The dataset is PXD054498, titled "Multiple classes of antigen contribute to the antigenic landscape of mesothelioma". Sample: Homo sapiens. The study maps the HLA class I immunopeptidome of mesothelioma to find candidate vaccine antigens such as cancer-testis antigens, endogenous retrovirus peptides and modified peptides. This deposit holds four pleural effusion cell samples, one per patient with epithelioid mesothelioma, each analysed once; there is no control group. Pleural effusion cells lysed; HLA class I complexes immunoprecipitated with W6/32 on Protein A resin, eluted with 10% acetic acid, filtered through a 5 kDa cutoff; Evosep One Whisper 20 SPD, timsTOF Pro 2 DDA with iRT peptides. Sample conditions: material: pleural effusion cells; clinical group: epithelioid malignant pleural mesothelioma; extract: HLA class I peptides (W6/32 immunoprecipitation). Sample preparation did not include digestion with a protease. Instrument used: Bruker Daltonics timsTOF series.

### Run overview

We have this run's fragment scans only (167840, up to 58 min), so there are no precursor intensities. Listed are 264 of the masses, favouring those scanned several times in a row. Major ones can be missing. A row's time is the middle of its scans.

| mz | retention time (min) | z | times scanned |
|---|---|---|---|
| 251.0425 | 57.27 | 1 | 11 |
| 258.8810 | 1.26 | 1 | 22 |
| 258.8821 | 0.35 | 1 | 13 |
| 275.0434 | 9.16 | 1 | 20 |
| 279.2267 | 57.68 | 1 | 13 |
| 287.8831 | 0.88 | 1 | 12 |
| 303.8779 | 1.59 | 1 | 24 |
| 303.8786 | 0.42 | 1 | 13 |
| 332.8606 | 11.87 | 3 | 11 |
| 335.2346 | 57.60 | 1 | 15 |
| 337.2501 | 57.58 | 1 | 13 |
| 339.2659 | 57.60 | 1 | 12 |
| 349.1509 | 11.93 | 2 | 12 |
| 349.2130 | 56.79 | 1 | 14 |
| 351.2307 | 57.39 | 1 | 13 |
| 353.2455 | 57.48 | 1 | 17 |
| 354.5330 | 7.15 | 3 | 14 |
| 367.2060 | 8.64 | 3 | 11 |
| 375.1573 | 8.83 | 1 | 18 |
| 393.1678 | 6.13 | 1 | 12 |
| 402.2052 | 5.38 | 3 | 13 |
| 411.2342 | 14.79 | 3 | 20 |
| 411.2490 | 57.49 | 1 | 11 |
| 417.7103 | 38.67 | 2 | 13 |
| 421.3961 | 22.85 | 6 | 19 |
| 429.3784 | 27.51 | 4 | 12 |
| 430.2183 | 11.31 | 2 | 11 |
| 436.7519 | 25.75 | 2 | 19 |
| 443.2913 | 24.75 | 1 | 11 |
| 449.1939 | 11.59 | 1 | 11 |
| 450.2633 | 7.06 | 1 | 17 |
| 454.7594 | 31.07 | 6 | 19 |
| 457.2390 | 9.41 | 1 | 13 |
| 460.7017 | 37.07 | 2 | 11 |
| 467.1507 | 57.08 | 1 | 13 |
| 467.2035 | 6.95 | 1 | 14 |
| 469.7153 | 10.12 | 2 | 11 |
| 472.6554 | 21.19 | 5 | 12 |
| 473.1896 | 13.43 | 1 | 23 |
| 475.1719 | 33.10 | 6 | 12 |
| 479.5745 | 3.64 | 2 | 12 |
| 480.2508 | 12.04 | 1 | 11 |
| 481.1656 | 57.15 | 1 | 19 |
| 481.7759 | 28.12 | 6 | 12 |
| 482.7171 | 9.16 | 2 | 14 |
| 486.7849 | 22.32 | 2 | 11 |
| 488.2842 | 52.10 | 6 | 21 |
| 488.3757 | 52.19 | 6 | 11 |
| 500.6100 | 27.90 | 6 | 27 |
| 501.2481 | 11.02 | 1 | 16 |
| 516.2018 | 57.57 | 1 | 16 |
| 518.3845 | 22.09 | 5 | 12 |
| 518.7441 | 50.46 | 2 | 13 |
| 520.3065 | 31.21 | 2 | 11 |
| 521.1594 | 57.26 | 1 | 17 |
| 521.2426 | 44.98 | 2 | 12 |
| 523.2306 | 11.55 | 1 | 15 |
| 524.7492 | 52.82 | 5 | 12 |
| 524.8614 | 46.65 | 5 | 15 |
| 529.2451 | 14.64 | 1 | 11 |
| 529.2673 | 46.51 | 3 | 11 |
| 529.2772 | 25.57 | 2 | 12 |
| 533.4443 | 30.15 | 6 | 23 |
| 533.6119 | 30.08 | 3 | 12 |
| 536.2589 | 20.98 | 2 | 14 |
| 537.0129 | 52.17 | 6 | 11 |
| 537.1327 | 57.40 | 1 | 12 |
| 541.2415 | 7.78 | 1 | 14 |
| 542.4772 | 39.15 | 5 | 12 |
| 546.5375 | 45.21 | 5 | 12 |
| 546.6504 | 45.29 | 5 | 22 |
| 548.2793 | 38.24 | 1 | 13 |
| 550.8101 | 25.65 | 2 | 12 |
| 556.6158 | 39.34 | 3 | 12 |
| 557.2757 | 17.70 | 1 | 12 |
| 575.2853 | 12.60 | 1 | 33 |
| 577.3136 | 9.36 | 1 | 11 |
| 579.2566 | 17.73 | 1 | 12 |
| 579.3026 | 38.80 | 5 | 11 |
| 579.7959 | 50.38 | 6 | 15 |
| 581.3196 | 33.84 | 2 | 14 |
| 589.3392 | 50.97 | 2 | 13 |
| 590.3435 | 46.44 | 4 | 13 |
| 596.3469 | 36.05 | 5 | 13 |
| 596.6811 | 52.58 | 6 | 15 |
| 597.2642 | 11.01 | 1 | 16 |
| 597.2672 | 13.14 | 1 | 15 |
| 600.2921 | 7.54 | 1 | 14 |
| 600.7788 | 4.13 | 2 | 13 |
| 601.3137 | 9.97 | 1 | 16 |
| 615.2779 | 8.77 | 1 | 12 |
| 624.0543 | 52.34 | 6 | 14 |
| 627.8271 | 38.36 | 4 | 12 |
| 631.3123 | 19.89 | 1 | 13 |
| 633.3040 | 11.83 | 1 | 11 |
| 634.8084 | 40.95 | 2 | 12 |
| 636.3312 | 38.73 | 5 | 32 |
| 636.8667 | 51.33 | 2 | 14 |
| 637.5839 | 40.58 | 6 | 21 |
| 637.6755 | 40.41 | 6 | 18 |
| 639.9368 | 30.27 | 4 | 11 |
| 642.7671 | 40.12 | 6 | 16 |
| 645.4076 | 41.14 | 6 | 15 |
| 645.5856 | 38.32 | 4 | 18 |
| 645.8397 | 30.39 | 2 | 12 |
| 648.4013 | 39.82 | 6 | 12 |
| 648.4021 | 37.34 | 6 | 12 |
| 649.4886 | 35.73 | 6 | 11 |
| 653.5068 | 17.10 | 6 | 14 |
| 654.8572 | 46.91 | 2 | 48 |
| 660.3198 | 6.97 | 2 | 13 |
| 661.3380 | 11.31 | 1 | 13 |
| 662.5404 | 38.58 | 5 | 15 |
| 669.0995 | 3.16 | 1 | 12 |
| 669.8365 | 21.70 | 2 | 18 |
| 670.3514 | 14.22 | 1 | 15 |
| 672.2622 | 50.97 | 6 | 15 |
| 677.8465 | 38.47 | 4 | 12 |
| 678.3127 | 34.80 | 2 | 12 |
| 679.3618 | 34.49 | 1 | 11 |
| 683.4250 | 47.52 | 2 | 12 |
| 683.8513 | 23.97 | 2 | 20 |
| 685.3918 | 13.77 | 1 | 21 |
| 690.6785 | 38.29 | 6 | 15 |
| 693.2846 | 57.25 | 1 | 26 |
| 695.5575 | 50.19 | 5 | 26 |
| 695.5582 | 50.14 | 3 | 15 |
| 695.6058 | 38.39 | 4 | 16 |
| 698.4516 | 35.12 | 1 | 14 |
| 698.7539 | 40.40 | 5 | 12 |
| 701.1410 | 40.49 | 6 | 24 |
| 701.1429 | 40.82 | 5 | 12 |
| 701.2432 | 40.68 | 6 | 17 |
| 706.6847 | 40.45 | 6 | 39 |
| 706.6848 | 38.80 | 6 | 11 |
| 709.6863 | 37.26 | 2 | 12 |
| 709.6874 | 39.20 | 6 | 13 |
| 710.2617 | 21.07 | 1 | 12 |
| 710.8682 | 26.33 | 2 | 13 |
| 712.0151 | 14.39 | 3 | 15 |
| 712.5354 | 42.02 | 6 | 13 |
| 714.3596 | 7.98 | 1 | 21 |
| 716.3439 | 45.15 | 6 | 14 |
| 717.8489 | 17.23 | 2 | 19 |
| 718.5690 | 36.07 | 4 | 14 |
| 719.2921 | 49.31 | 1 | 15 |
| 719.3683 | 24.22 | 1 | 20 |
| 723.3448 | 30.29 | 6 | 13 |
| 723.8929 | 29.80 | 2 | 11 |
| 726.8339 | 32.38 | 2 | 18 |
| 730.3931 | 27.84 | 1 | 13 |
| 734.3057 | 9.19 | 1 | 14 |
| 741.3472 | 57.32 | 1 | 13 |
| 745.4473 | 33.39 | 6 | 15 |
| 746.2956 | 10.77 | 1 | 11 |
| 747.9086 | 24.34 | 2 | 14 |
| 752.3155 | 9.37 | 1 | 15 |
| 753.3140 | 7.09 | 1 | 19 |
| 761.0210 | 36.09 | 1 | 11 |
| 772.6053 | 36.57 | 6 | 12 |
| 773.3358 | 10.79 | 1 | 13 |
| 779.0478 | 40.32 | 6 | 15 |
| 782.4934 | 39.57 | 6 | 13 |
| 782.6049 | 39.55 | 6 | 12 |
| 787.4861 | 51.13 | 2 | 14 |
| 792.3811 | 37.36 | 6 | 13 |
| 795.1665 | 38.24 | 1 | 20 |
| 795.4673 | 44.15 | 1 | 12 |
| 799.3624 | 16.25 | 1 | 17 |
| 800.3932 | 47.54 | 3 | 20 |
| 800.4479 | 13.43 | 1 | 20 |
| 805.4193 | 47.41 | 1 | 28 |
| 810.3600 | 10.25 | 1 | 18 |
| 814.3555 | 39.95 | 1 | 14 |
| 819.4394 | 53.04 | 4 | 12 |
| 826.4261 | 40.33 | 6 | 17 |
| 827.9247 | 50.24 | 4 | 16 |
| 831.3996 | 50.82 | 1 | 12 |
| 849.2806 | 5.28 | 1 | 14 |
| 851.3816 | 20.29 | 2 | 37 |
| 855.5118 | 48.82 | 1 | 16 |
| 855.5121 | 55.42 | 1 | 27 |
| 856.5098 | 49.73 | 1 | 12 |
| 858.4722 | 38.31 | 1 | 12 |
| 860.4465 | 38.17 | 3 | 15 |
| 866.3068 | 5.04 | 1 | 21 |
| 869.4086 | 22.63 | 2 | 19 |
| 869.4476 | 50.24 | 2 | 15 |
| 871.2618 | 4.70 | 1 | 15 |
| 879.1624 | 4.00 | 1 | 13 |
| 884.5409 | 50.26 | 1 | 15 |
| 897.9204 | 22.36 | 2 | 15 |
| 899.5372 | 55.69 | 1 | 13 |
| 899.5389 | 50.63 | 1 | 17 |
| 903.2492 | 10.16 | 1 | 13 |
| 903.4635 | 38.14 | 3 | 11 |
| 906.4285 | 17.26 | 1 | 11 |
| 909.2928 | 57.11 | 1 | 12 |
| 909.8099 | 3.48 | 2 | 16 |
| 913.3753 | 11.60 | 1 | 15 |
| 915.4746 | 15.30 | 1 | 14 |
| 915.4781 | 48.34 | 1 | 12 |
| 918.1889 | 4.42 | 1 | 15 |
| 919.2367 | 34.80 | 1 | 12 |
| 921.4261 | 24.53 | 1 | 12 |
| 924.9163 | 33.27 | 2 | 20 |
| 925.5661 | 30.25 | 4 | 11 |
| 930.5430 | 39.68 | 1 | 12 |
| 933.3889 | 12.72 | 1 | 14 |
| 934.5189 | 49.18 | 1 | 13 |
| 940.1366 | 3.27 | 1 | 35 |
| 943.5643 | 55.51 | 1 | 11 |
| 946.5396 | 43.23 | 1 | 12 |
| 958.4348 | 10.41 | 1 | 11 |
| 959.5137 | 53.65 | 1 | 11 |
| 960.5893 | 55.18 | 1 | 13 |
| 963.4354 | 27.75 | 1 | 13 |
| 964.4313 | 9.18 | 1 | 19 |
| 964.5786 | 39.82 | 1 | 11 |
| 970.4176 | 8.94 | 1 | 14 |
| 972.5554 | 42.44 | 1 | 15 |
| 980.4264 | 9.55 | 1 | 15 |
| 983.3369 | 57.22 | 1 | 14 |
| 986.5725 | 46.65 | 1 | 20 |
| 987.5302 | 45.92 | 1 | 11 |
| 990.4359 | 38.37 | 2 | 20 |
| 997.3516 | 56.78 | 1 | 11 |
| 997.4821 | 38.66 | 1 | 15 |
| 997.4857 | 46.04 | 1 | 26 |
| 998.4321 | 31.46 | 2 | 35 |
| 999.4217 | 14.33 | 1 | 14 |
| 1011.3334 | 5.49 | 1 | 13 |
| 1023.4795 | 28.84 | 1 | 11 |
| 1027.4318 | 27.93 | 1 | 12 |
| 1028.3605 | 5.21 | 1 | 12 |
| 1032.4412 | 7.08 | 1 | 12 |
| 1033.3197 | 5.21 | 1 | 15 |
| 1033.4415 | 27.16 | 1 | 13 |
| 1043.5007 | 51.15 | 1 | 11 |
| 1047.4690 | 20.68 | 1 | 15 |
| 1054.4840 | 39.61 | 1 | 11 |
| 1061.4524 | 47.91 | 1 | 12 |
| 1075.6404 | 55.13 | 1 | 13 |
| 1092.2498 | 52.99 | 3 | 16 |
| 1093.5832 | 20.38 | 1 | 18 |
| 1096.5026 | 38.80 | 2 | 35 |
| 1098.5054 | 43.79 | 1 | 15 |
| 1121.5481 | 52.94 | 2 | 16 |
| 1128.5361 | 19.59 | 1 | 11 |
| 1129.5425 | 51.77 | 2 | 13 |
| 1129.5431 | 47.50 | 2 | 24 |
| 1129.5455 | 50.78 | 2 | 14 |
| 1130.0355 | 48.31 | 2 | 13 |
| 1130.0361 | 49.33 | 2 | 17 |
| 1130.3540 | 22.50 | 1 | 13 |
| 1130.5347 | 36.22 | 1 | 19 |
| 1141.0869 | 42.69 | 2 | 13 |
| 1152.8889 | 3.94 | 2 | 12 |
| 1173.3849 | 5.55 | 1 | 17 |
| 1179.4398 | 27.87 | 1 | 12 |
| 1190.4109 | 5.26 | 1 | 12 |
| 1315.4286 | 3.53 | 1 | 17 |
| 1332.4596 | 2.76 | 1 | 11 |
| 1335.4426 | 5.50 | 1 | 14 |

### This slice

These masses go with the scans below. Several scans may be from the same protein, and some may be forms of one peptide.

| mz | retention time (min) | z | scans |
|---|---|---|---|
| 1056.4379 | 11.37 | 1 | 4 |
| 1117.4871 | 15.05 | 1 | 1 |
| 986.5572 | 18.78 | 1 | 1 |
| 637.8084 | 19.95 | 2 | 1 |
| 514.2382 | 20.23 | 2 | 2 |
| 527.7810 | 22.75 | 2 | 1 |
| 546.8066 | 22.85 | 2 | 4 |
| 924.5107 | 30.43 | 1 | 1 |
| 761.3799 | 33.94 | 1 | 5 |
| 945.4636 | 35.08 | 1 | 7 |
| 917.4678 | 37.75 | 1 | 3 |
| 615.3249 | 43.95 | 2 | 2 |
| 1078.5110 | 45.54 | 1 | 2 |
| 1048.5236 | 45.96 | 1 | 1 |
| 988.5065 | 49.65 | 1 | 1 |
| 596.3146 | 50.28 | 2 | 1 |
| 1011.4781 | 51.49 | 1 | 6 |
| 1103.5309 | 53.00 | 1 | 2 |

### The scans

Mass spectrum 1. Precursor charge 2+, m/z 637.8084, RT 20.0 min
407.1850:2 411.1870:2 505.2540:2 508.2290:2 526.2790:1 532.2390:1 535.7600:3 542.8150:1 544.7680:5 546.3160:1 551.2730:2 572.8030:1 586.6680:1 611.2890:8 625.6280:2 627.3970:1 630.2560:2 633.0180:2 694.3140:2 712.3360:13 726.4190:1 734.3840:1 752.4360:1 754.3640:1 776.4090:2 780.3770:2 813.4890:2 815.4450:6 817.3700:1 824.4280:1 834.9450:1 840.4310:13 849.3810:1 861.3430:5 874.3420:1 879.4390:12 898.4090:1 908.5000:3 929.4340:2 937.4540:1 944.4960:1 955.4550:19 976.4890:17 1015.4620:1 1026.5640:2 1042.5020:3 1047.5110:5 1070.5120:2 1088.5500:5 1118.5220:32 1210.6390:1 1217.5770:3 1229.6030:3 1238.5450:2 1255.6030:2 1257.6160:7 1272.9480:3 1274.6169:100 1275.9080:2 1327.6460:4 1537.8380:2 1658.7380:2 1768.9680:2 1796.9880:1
Fragment assignments: 611.2890 is y4; 712.3360 is y5; 840.4310 is y6; 955.4550 is y7; 1118.5220 is y8; 1217.5770 is y9; 1070.5120 is b9; 535.7600 is b9 2+; 694.3140 is y5-H2O; 937.4540 is y7-H2O; 1274.6169 is parent; 407.1850 is internal YDK; 508.2290 is internal YDKT
Sequence: GVYDKTSRYW
Match confidence: 0.99
From: BBSome complex member BBS2 (BBS2, Q9BXC9)

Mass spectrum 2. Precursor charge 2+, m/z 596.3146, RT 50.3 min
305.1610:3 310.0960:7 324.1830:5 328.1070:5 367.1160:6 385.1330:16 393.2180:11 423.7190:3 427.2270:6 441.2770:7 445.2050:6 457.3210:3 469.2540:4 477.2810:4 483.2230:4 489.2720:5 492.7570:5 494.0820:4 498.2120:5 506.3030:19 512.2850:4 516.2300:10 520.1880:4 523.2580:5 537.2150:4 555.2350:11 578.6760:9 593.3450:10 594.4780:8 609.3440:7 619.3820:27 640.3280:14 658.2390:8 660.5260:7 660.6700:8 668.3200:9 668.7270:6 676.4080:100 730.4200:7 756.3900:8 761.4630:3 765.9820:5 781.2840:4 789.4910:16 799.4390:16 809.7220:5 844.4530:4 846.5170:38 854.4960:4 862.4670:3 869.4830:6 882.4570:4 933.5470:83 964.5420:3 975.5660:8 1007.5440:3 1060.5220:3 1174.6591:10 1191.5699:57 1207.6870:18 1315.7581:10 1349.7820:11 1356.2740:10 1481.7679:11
Fragment assignments: 393.2180 is y3; 506.3030 is y4; 619.3820 is y5; 676.4080 is y6; 789.4910 is y7; 846.5170 is y8; 933.5470 is y9; 516.2300 is b5; 799.4390 is b8; 305.1610 is y2-NH3; 489.2720 is y4-NH3; 328.1070 is b3-H2O; 385.1330 is b4-H2O; 498.2120 is b5-H2O; 555.2350 is b6-H2O; 668.3200 is b7-H2O
Sequence: EESGLGLLARF
Match confidence: 0.99
From: Trinucleotide repeat-containing gene 18 protein (TNRC18, O15417)

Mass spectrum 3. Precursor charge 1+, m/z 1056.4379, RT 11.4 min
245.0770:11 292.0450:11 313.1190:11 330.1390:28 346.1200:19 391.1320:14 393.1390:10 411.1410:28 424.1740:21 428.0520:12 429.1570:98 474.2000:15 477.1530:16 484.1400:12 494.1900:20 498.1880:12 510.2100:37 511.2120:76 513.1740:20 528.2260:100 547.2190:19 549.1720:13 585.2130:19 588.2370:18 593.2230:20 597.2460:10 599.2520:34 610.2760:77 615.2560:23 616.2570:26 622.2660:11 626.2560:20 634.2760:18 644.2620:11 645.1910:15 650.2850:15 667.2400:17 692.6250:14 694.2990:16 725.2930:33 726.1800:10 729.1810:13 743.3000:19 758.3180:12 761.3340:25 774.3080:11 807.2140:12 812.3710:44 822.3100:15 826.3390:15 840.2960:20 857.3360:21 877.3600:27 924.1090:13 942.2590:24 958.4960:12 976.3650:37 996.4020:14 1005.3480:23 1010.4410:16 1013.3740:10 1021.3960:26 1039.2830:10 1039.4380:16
Fragment assignments: 424.1740 is y3; 511.2120 is y4; 610.2760 is y5; 812.3710 is y7; 245.0770 is b2; 346.1200 is b3; 761.3340 is b7; 494.1900 is y4-NH3; 694.2990 is y6-NH3; 429.1570 is b4-H2O; 528.2260 is b5-H2O; 615.2560 is b6-H2O; 743.3000 is b7-H2O; 857.3360 is b8-H2O; 1039.4380 is parent-NH3; 330.1390 is internal SQN
Sequence: DETTVSQNY
Match confidence: 0.99
From: Protein transport protein Sec16A (SEC16A, O15027)

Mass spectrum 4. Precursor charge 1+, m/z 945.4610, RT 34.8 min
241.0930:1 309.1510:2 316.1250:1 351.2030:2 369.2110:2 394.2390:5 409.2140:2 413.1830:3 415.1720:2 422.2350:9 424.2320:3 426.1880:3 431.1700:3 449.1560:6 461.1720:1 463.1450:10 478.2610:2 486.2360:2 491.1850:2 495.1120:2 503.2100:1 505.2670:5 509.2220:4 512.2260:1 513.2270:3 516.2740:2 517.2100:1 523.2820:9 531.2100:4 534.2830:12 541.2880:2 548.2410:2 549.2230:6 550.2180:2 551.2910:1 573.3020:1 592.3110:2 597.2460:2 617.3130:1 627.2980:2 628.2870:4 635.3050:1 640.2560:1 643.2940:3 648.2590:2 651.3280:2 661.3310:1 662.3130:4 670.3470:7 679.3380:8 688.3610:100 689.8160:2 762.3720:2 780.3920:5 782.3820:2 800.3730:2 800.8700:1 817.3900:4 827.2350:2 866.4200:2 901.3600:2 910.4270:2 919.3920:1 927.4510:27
Fragment assignments: 534.2830 is y5; 688.3610 is y7; 817.3900 is y8; 509.2220 is b5; 679.3380 is b7; 780.3920 is b8; 516.2740 is y5-H2O; 573.3020 is y6-H2O; 670.3470 is y7-H2O; 548.2410 is b6-H2O; 549.2230 is b6-NH3; 661.3310 is b7-H2O; 662.3130 is b7-NH3; 762.3720 is b8-H2O; 927.4510 is parent-H2O; 309.1510 is internal PGPG; 369.2110 is internal PGLT; 422.2350 is internal PGPGL; 523.2820 is internal PGPGLT; 550.2180 is b6-NH3 isotope
Sequence: QEPGPGLTF
Match confidence: 0.99
From: Trinucleotide repeat-containing gene 18 protein (TNRC18, O15417)

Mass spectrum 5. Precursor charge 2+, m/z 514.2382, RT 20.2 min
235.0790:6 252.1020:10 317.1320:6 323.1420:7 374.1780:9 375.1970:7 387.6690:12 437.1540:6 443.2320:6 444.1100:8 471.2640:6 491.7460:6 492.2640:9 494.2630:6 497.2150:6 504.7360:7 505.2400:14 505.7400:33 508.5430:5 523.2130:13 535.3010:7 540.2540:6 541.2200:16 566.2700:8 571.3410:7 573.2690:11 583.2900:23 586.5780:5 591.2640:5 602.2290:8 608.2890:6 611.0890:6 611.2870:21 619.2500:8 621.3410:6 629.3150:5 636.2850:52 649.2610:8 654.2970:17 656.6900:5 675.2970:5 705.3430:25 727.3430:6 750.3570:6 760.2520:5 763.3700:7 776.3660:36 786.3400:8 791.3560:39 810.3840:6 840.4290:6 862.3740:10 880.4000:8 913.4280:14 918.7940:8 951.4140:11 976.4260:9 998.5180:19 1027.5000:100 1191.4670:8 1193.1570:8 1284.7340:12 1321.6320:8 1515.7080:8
Fragment assignments: 374.1780 is y3; 705.3430 is y6; 776.3660 is y7; 913.4280 is y8; 252.1020 is b2; 323.1420 is b3; 541.2200 is b5; 654.2970 is b6; 791.3560 is b7; 862.3740 is b8; 235.0790 is b2-NH3; 437.1540 is b4-NH3; 523.2130 is b5-H2O; 636.2850 is b6-H2O; 387.6690 is b7-NH3 2+; 763.3700 is a7; 505.2400 is parent-H2O 2+
Sequence: NHAMSIHAF
Match confidence: 0.99
From: BBSome complex member BBS2 (BBS2, Q9BXC9)

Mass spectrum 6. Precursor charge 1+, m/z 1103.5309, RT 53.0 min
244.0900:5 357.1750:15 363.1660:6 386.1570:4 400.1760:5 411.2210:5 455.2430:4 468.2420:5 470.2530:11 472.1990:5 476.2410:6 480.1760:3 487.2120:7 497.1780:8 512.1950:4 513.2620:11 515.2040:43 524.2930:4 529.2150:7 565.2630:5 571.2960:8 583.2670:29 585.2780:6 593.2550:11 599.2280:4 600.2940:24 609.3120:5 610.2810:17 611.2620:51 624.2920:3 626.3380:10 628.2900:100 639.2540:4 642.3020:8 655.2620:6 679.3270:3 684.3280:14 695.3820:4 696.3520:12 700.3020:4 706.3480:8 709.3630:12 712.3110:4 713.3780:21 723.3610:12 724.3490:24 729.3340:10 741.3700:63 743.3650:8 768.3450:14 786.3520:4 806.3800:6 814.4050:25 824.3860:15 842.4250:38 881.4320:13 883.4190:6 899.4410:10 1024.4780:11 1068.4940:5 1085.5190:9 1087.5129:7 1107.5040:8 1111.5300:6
Fragment assignments: 363.1660 is y3; 476.2410 is y4; 386.1570 is b4; 515.2040 is b5; 628.2900 is b6; 741.3700 is b7; 842.4250 is b8; 899.4410 is b9; 814.4050 is y7-H2O; 497.1780 is b5-H2O; 610.2810 is b6-H2O; 611.2620 is b6-NH3; 723.3610 is b7-H2O; 724.3490 is b7-NH3; 824.3860 is b8-H2O; 881.4320 is b9-H2O; 487.2120 is a5; 600.2940 is a6; 713.3780 is a7; 1085.5190 is parent-H2O; 244.0900 is internal NE; 357.1750 is internal NEL; 400.1760 is internal GVNE; 470.2530 is internal NELI
Sequence: DGVNELITGW
Match confidence: 0.99
From: BBSome complex member BBS2 (BBS2, Q9BXC9)

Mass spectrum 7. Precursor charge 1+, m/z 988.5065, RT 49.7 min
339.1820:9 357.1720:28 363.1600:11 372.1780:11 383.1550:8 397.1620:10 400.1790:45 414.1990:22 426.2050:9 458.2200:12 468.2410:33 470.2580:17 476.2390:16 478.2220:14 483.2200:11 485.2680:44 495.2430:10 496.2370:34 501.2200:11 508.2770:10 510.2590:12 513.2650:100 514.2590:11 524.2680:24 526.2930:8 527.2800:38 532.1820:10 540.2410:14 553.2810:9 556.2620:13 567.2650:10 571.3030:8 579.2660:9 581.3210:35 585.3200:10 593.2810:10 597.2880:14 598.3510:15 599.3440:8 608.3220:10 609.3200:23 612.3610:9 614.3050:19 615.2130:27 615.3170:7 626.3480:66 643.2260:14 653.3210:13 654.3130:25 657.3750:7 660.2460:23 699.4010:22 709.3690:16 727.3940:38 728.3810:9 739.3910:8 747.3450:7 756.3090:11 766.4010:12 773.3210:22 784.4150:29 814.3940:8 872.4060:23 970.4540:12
Compared with scan 6, this peptide measures about 115.02 Da lighter. Recurring here: scan 6's y3 and y4. Shifted by that mass: scan 6's b5 to 400.1790 (b4 here), b6 to 513.2650 (b5 here), b7 to 626.3480 (b6 here), b8 to 727.3940 (b7 here), b9 to 784.4150 (b8 here).
Fragment assignments: 363.1600 is y3; 476.2390 is y4; 400.1790 is b4; 513.2650 is b5; 626.3480 is b6; 727.3940 is b7; 784.4150 is b8; 814.3940 is y7-H2O; 383.1550 is b4-NH3; 495.2430 is b5-H2O; 496.2370 is b5-NH3; 609.3200 is b6-NH3; 766.4010 is b8-H2O; 485.2680 is a5; 598.3510 is a6; 699.4010 is a7; 357.1720 is internal NEL; 470.2580 is internal NELI; 599.3440 is a6 isotope
Sequence: GVNELITGW
Match confidence: 0.99
From: BBSome complex member BBS2 (BBS2, Q9BXC9)

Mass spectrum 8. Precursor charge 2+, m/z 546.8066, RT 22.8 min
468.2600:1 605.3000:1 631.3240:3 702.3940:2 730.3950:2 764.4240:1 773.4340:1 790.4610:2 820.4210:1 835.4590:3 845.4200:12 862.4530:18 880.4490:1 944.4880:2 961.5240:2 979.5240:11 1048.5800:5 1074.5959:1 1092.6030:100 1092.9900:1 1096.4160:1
Fragment assignments: 764.4240 is y6; 835.4590 is y7; 862.4530 is b7; 961.5240 is b8; 468.2600 is b4-NH3; 631.3240 is b5-NH3; 730.3950 is b6-NH3; 845.4200 is b7-NH3; 944.4880 is b8-NH3; 1092.6030 is parent
Sequence: TRARYVDVL
Match confidence: 0.99
From: Protein transport protein Sec16A (SEC16A, O15027)

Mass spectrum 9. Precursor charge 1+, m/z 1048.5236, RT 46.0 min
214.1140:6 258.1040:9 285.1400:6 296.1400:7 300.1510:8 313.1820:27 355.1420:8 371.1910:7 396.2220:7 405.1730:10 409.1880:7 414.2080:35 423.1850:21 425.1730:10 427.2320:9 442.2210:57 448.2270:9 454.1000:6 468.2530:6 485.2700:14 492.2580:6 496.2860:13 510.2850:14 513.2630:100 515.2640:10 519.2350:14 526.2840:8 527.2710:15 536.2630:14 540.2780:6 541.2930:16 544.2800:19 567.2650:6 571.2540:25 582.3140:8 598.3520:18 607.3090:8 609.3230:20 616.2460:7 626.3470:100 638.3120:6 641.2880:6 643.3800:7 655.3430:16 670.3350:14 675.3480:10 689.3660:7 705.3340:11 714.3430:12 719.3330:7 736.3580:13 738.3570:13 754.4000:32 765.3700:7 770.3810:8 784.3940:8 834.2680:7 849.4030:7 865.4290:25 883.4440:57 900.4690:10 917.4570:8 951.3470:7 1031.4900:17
Fragment assignments: 423.1850 is y3; 536.2630 is y4; 607.3090 is y5; 736.3580 is y6; 214.1140 is b2; 313.1820 is b3; 442.2210 is b4; 513.2630 is b5; 626.3470 is b6; 754.4000 is b7; 883.4440 is b8; 405.1730 is y3-H2O; 519.2350 is y4-NH3; 719.3330 is y6-NH3; 917.4570 is y8-NH3; 609.3230 is b6-NH3; 865.4290 is b8-H2O; 485.2700 is a5; 598.3520 is a6; 1031.4900 is parent-NH3; 258.1040 is internal QE; 300.1510 is internal VEA; 371.1910 is internal LQE
Sequence: NVVEALQEF
Match confidence: 0.99
From: LIX1-like protein (LIX1L, Q8IVB5)

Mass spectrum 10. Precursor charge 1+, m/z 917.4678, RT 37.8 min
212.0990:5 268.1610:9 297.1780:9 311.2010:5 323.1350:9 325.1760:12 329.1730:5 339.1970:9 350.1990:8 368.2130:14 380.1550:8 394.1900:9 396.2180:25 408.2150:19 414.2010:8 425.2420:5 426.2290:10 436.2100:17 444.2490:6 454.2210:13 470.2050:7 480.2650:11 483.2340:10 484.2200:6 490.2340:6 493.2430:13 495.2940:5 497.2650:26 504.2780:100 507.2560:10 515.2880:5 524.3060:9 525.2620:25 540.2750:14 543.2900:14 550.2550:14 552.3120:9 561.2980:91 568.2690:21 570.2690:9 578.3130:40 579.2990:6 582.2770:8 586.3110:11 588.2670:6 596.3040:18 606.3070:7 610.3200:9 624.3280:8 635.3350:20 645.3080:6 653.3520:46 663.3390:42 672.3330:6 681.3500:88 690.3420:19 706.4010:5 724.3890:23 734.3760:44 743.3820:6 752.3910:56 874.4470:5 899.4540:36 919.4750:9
Fragment assignments: 350.1990 is y3; 504.2780 is y5; 561.2980 is y6; 690.3420 is y7; 414.2010 is b5; 568.2690 is b7; 681.3500 is b8; 752.3910 is b9; 672.3330 is y7-H2O; 493.2430 is b6-H2O; 550.2550 is b7-H2O; 663.3390 is b8-H2O; 734.3760 is b9-H2O; 540.2750 is a7; 653.3520 is a8; 724.3890 is a9; 899.4540 is parent-H2O; 212.0990 is internal GPG; 268.1610 is internal PGL; 339.1970 is internal PGLA
Sequence: GVAEGPGLAF
Match confidence: 0.99
From: Metal cation symporter ZIP8 (SLC39A8, Q9C0K1)

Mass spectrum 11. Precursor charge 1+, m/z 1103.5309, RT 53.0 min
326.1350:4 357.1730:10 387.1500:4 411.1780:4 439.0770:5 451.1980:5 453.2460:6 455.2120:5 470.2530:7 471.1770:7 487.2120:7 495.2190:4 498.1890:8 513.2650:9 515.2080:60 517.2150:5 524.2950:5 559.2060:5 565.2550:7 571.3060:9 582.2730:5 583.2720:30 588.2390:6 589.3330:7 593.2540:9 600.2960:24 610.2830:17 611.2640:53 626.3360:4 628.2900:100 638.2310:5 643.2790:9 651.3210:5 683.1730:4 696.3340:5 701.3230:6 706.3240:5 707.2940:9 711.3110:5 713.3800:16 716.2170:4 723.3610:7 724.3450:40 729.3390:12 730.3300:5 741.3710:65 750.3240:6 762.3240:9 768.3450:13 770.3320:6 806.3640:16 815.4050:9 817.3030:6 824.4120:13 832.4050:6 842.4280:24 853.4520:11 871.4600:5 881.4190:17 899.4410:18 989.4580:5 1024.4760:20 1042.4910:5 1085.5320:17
Same precursor as scan 6 and at about the same time. Recurring here: that scan's b5, b6, b7, b8 and b9.
Fragment assignments: 589.3330 is y5; 832.4050 is y7; 515.2080 is b5; 628.2900 is b6; 741.3710 is b7; 842.4280 is b8; 899.4410 is b9; 815.4050 is y7-NH3; 498.1890 is b5-NH3; 610.2830 is b6-H2O; 611.2640 is b6-NH3; 723.3610 is b7-H2O; 724.3450 is b7-NH3; 824.4120 is b8-H2O; 881.4190 is b9-H2O; 487.2120 is a5; 600.2960 is a6; 713.3800 is a7; 1085.5320 is parent-H2O; 357.1730 is internal NEL; 470.2530 is internal NELI
Sequence: DGVNELITGW
Match confidence: 0.99
From: BBSome complex member BBS2 (BBS2, Q9BXC9)

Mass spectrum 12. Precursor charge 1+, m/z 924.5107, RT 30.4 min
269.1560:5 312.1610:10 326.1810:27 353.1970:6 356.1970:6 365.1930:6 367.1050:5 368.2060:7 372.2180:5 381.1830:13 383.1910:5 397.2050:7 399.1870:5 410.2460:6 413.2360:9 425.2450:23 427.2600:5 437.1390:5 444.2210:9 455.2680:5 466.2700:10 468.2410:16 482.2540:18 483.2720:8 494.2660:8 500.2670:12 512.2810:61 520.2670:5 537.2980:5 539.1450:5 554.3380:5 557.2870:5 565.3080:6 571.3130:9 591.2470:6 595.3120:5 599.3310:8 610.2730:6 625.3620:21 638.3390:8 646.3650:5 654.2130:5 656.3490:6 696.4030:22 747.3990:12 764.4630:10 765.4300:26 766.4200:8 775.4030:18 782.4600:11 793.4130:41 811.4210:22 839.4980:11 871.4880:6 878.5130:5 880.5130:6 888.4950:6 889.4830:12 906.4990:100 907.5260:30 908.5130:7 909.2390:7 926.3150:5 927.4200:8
Fragment assignments: 269.1560 is y2; 326.1810 is y3; 425.2450 is y4; 512.2810 is y5; 625.3620 is y6; 696.4030 is y7; 413.2360 is b4; 500.2670 is b5; 599.3310 is b6; 656.3490 is b7; 793.4130 is b8; 494.2660 is y5-H2O; 482.2540 is b5-H2O; 638.3390 is b7-H2O; 775.4030 is b8-H2O; 906.4990 is parent-H2O; 381.1830 is internal SVGH
Sequence: EVALSVGHL
Match confidence: 0.99
From: Amyloid protein-binding protein 2 (APPBP2, Q92624)

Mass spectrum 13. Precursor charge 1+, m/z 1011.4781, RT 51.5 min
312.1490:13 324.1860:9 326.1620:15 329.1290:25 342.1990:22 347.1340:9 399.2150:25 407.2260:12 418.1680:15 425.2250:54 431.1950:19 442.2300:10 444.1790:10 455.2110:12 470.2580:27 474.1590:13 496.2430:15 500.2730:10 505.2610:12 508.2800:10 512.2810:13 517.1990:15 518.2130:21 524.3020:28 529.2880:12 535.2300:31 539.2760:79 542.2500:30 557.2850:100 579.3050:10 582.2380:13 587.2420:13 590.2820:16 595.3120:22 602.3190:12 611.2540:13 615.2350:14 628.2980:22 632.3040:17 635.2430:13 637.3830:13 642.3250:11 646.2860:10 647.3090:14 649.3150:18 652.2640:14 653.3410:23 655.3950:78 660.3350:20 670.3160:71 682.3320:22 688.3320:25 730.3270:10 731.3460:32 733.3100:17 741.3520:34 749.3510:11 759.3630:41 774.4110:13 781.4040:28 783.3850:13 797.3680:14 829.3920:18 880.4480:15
Fragment assignments: 783.3850 is y7; 342.1990 is b3; 470.2580 is b4; 557.2850 is b5; 688.3320 is b6; 759.3630 is b7; 652.2640 is y6-H2O; 539.2760 is b5-H2O; 670.3160 is b6-H2O; 741.3520 is b7-H2O; 829.3920 is b8-NH3; 529.2880 is a5; 660.3350 is a6; 329.1290 is internal QSM-H2O; 347.1340 is internal QSM; 418.1680 is internal QSMA
Sequence: DIIQSMASF
Match confidence: 0.99
From: BBSome complex member BBS2 (BBS2, Q9BXC9)

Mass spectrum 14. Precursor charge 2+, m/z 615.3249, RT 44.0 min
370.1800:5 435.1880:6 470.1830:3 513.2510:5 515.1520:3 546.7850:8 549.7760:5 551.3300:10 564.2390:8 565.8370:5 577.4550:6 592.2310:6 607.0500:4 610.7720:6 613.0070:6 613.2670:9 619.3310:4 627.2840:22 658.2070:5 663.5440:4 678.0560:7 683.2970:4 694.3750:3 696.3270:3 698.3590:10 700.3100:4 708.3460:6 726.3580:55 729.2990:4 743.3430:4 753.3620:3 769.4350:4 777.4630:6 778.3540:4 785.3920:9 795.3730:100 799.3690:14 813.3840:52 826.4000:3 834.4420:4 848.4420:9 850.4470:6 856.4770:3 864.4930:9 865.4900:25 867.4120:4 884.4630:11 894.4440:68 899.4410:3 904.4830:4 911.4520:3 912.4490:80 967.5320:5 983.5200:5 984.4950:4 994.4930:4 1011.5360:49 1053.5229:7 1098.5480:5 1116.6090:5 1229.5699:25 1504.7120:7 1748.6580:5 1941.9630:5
Fragment assignments: 513.2510 is b4; 627.2840 is b5; 726.3580 is b6; 813.3840 is b7; 912.4490 is b8; 1011.5360 is b9; 1098.5480 is b10; 549.7760 is b10 2+; 708.3460 is b6-H2O; 795.3730 is b7-H2O; 894.4440 is b8-H2O; 994.4930 is b9-NH3; 698.3590 is a6; 785.3920 is a7; 884.4630 is a8; 983.5200 is a9
Sequence: IHFDNVSVVSL
Match confidence: 0.99
From: Metal cation symporter ZIP8 (SLC39A8, Q9C0K1)

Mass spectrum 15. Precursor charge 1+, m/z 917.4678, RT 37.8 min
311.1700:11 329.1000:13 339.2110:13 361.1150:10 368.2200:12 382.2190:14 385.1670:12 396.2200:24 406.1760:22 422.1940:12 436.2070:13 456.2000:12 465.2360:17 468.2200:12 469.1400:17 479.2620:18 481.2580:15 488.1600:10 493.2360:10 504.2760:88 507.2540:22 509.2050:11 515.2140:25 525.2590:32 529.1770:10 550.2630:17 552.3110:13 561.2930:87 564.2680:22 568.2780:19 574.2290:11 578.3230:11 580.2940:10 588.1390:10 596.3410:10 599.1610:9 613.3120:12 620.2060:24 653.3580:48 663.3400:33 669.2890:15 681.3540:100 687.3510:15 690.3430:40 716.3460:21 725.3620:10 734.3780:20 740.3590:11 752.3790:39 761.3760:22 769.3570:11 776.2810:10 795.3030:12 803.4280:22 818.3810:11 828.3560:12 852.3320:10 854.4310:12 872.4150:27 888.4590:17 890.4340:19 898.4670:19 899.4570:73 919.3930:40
Same precursor as scan 10 and at about the same time. Recurring here: scan 10's b7, b8, b9, y5, y6 and y7.
Fragment assignments: 504.2760 is y5; 561.2930 is y6; 690.3430 is y7; 761.3760 is y8; 568.2780 is b7; 681.3540 is b8; 752.3790 is b9; 493.2360 is b6-H2O; 550.2630 is b7-H2O; 663.3400 is b8-H2O; 734.3780 is b9-H2O; 653.3580 is a8; 899.4570 is parent-H2O
Sequence: GVAEGPGLAF
Match confidence: 0.99
From: Metal cation symporter ZIP8 (SLC39A8, Q9C0K1)

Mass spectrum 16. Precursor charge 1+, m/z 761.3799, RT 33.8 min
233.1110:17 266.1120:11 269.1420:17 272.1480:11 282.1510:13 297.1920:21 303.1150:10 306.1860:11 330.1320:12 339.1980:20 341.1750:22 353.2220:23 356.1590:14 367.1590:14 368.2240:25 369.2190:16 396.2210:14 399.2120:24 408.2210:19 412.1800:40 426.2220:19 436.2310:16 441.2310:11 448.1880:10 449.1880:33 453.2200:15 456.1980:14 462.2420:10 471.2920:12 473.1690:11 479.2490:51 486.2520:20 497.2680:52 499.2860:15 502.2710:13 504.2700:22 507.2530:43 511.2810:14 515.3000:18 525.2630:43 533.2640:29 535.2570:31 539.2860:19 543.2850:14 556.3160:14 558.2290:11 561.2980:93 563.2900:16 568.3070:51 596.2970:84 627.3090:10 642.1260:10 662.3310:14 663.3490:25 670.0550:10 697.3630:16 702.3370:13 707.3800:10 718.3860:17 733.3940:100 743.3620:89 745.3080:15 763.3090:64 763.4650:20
Against scan 10, the neutral mass is about 156.09 Da lighter. Shared peaks include that scan's y5 and y6. Moved by the same mass: scan 10's b7 to 412.1800 (b5 here), b8 to 525.2630 (b6 here), b9 to 596.2970 (b7 here).
Fragment assignments: 504.2700 is y5; 561.2980 is y6; 412.1800 is b5; 525.2630 is b6; 596.2970 is b7; 507.2530 is b6-H2O; 497.2680 is a6; 568.3070 is a7; 743.3620 is parent-H2O; 339.1980 is internal PGLA
Sequence: AEGPGLAF
Match confidence: 0.95
From: Metal cation symporter ZIP8 (SLC39A8, Q9C0K1)

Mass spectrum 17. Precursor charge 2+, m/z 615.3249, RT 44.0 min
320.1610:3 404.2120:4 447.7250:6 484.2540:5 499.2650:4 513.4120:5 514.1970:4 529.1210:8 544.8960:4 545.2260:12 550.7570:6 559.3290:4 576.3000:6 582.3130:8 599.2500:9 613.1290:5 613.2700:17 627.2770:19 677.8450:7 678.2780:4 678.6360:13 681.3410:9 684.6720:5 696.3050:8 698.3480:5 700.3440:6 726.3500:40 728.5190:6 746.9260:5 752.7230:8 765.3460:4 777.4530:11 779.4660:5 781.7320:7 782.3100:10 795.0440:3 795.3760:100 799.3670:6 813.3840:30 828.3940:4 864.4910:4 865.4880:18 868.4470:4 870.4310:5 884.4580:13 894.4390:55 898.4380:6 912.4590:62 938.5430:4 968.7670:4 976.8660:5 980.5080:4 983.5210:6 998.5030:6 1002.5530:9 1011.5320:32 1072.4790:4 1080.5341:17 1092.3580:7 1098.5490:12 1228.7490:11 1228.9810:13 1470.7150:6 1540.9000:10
The same precursor as scan 14 and at about the same time. The peaks in common include scan 14's b5, b6, b7, b8, b9 and b10.
Fragment assignments: 627.2770 is b5; 726.3500 is b6; 813.3840 is b7; 912.4590 is b8; 1011.5320 is b9; 1098.5490 is b10; 795.3760 is b7-H2O; 894.4390 is b8-H2O; 447.7250 is b8-H2O 2+; 1080.5341 is b10-H2O; 698.3480 is a6; 884.4580 is a8; 983.5210 is a9; 514.1970 is internal HFDN
Sequence: IHFDNVSVVSL
Match confidence: 0.99
From: Metal cation symporter ZIP8 (SLC39A8, Q9C0K1)

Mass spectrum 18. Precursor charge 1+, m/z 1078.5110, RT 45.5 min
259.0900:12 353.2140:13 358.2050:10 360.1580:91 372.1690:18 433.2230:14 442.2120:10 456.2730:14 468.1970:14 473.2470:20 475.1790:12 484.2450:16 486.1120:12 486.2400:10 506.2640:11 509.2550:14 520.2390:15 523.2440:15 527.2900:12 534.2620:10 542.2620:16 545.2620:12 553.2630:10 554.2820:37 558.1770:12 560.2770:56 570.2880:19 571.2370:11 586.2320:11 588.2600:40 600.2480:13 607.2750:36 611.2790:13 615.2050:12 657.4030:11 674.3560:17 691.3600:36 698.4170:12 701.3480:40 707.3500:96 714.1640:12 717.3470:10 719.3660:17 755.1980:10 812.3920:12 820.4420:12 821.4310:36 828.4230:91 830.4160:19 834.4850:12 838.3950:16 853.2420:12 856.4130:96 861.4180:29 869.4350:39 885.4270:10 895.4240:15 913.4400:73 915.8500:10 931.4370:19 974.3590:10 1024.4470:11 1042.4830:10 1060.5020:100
Fragment assignments: 360.1580 is y3; 473.2470 is y4; 560.2770 is y5; 707.3500 is y6; 820.4420 is y7; 259.0900 is b2; 372.1690 is b3; 719.3660 is b6; 856.4130 is b7; 913.4400 is b8; 542.2620 is y5-H2O; 931.4370 is y8-H2O; 588.2600 is b5-H2O; 701.3480 is b6-H2O; 838.3950 is b7-H2O; 895.4240 is b8-H2O; 691.3600 is a6; 828.4230 is a7; 885.4270 is a8; 1060.5020 is parent-H2O
Sequence: EEIFSLHGF
Match confidence: 0.99
From: Metal cation symporter ZIP8 (SLC39A8, Q9C0K1)

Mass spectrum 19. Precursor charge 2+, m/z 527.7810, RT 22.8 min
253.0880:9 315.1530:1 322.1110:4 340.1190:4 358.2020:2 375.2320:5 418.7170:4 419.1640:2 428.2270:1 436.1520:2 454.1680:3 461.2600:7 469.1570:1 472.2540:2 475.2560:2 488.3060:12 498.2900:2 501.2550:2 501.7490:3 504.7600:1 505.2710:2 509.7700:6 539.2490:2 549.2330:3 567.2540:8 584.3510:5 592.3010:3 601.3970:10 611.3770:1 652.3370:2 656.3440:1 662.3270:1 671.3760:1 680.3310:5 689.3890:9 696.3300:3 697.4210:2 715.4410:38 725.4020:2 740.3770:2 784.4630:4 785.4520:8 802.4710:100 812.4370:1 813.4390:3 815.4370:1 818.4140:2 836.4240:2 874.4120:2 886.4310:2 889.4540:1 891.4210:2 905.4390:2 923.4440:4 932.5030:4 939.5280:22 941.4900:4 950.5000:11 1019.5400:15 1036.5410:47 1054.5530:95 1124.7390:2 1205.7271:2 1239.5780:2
Fragment assignments: 375.2320 is y3; 488.3060 is y4; 601.3970 is y5; 715.4410 is y6; 802.4710 is y7; 939.5280 is y8; 253.0880 is b2; 340.1190 is b3; 454.1680 is b4; 567.2540 is b5; 680.3310 is b6; 836.4240 is b7; 418.7170 is b7 2+; 923.4440 is b8; 358.2020 is y3-NH3; 697.4210 is y6-H2O; 784.4630 is y7-H2O; 785.4520 is y7-NH3; 461.2600 is y8-H2O 2+; 322.1110 is b3-H2O; 436.1520 is b4-H2O; 549.2330 is b5-H2O; 662.3270 is b6-H2O; 818.4140 is b7-H2O; 905.4390 is b8-H2O; 539.2490 is a5; 652.3370 is a6; 1054.5530 is parent
Sequence: DHSNLIRSL
Match confidence: 0.99
From: BBSome complex member BBS2 (BBS2, Q9BXC9)

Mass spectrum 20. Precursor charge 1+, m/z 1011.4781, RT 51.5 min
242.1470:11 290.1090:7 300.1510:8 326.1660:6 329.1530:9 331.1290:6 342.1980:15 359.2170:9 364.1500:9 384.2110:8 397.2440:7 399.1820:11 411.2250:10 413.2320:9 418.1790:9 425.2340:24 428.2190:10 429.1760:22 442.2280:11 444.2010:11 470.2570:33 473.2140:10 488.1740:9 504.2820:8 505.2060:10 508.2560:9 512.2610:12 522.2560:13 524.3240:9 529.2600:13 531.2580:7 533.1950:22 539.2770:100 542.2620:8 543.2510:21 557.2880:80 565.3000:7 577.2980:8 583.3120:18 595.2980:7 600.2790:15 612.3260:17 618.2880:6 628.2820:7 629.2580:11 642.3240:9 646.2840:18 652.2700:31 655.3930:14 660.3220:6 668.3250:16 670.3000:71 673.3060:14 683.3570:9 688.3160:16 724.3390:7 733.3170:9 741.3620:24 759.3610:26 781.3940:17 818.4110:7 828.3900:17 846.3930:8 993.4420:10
Same precursor as scan 13 and at about the same time. Shared peaks include that scan's b3, b4, b5, b6 and b7.
Fragment assignments: 342.1980 is b3; 470.2570 is b4; 557.2880 is b5; 688.3160 is b6; 759.3610 is b7; 846.3930 is b8; 652.2700 is y6-H2O; 539.2770 is b5-H2O; 741.3620 is b7-H2O; 828.3900 is b8-H2O; 660.3220 is a6; 242.1470 is internal IQ; 290.1090 is internal SMA
Sequence: DIIQSMASF
Match confidence: 0.99
From: BBSome complex member BBS2 (BBS2, Q9BXC9)

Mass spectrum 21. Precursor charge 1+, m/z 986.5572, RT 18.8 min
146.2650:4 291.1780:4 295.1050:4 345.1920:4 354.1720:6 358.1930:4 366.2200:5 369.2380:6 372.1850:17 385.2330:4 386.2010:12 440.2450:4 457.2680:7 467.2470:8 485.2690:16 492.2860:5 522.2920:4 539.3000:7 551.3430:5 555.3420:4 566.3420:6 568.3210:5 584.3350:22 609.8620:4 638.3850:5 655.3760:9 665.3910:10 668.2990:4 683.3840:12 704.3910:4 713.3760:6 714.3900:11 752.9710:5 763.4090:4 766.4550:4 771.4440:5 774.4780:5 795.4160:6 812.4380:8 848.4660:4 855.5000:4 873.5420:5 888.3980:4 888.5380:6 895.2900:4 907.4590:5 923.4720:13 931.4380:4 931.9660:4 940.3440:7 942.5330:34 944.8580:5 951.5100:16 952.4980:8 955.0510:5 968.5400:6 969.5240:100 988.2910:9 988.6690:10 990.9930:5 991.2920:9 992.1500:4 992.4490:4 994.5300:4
Fragment assignments: 771.4440 is y7; 372.1850 is b4; 485.2690 is b5; 584.3350 is b6; 683.3840 is b7; 812.4380 is b8; 655.3760 is y6-NH3; 855.5000 is y8-NH3; 354.1720 is b4-H2O; 467.2470 is b5-H2O; 566.3420 is b6-H2O; 665.3910 is b7-H2O; 795.4160 is b8-NH3; 457.2680 is a5; 968.5400 is parent-H2O; 969.5240 is parent-NH3
Sequence: NTVGLVVER
Match confidence: 0.99
From: 3-hydroxyanthranilate 3,4-dioxygenase (HAAO, P46952)

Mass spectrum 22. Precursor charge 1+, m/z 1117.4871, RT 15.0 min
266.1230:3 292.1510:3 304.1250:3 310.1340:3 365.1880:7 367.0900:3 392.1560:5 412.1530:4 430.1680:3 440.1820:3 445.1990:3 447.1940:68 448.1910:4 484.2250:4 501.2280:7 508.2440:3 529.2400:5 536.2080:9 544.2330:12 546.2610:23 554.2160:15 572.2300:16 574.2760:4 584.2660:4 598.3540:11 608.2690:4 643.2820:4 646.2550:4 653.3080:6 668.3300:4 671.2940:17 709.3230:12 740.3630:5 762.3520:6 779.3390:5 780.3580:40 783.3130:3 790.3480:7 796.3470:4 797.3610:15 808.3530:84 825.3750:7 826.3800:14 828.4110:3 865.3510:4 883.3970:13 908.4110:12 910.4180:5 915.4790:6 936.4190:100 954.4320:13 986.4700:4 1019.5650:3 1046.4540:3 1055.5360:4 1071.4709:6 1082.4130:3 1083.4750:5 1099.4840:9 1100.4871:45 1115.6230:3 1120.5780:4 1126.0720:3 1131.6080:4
Fragment assignments: 310.1340 is y2; 447.1940 is y3; 546.2610 is y4; 709.3230 is y5; 796.3470 is y6; 883.3970 is y7; 1046.4540 is y8; 572.2300 is b5; 671.2940 is b6; 808.3530 is b7; 936.4190 is b8; 529.2400 is y4-NH3; 779.3390 is y6-NH3; 554.2160 is b5-H2O; 790.3480 is b7-H2O; 544.2330 is a5; 780.3580 is a7; 908.4110 is a8; 1099.4840 is parent-H2O; 266.1230 is internal HQ; 365.1880 is internal VHQ; 448.1910 is y3 isotope
Sequence: AYSSYVHQY
Match confidence: 0.99
From: Amyloid protein-binding protein 2 (APPBP2, Q92624)

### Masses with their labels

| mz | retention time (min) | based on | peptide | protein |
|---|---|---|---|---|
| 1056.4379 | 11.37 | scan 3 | DETTVSQNY | SEC16A |
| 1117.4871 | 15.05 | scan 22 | AYSSYVHQY | APPBP2 |
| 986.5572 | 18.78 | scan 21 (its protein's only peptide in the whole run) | NTVGLVVER | HAAO (rests on one peptide) |
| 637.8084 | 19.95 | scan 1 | GVYDKTSRYW | BBS2 |
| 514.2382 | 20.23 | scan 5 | NHAMSIHAF | BBS2 |
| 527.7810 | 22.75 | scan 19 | DHSNLIRSL | BBS2 |
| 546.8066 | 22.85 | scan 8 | TRARYVDVL | SEC16A |
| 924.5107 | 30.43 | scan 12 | EVALSVGHL | APPBP2 |
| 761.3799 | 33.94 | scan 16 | AEGPGLAF | SLC39A8 |
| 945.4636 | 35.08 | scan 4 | QEPGPGLTF | TNRC18 |
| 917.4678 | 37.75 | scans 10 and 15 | GVAEGPGLAF | SLC39A8 |
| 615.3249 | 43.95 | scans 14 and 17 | IHFDNVSVVSL | SLC39A8 |
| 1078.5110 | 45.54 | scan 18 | EEIFSLHGF | SLC39A8 |
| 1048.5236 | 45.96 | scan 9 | NVVEALQEF | LIX1L |
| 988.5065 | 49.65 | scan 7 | GVNELITGW | BBS2 |
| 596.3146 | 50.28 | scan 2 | EESGLGLLARF | TNRC18 |
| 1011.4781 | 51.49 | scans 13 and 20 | DIIQSMASF | BBS2 |
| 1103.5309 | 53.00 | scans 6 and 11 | DGVNELITGW | BBS2 |

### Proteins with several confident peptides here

- Scans 1, 5, 6, 7, 11, 13, 19 and 20: 6 peptides of BBSome complex member BBS2 (BBS2, Q9BXC9). These scans cover residues 227-236, 242-250, 255-264, 566-574 and 616-624 of its 721 residues.
- Scans 2 and 4: 2 peptides of Trinucleotide repeat-containing gene 18 protein (TNRC18, O15417). These scans cover residues 1861-1871 and 2527-2535 of its 2968 residues.
- Scans 3 and 8: 2 peptides of Protein transport protein Sec16A (SEC16A, O15027). These scans cover residues 576-584 and 2189-2197 of its 2357 residues.
- Scans 10, 14, 15, 16, 17 and 18: 4 peptides of Metal cation symporter ZIP8 (SLC39A8, Q9C0K1). These scans cover residues 20-29, 78-86 and 269-279 of its 460 residues.
- Scans 12 and 22: 2 peptides of Amyloid protein-binding protein 2 (APPBP2, Q92624). These scans cover residues 337-345 and 469-477 of its 585 residues.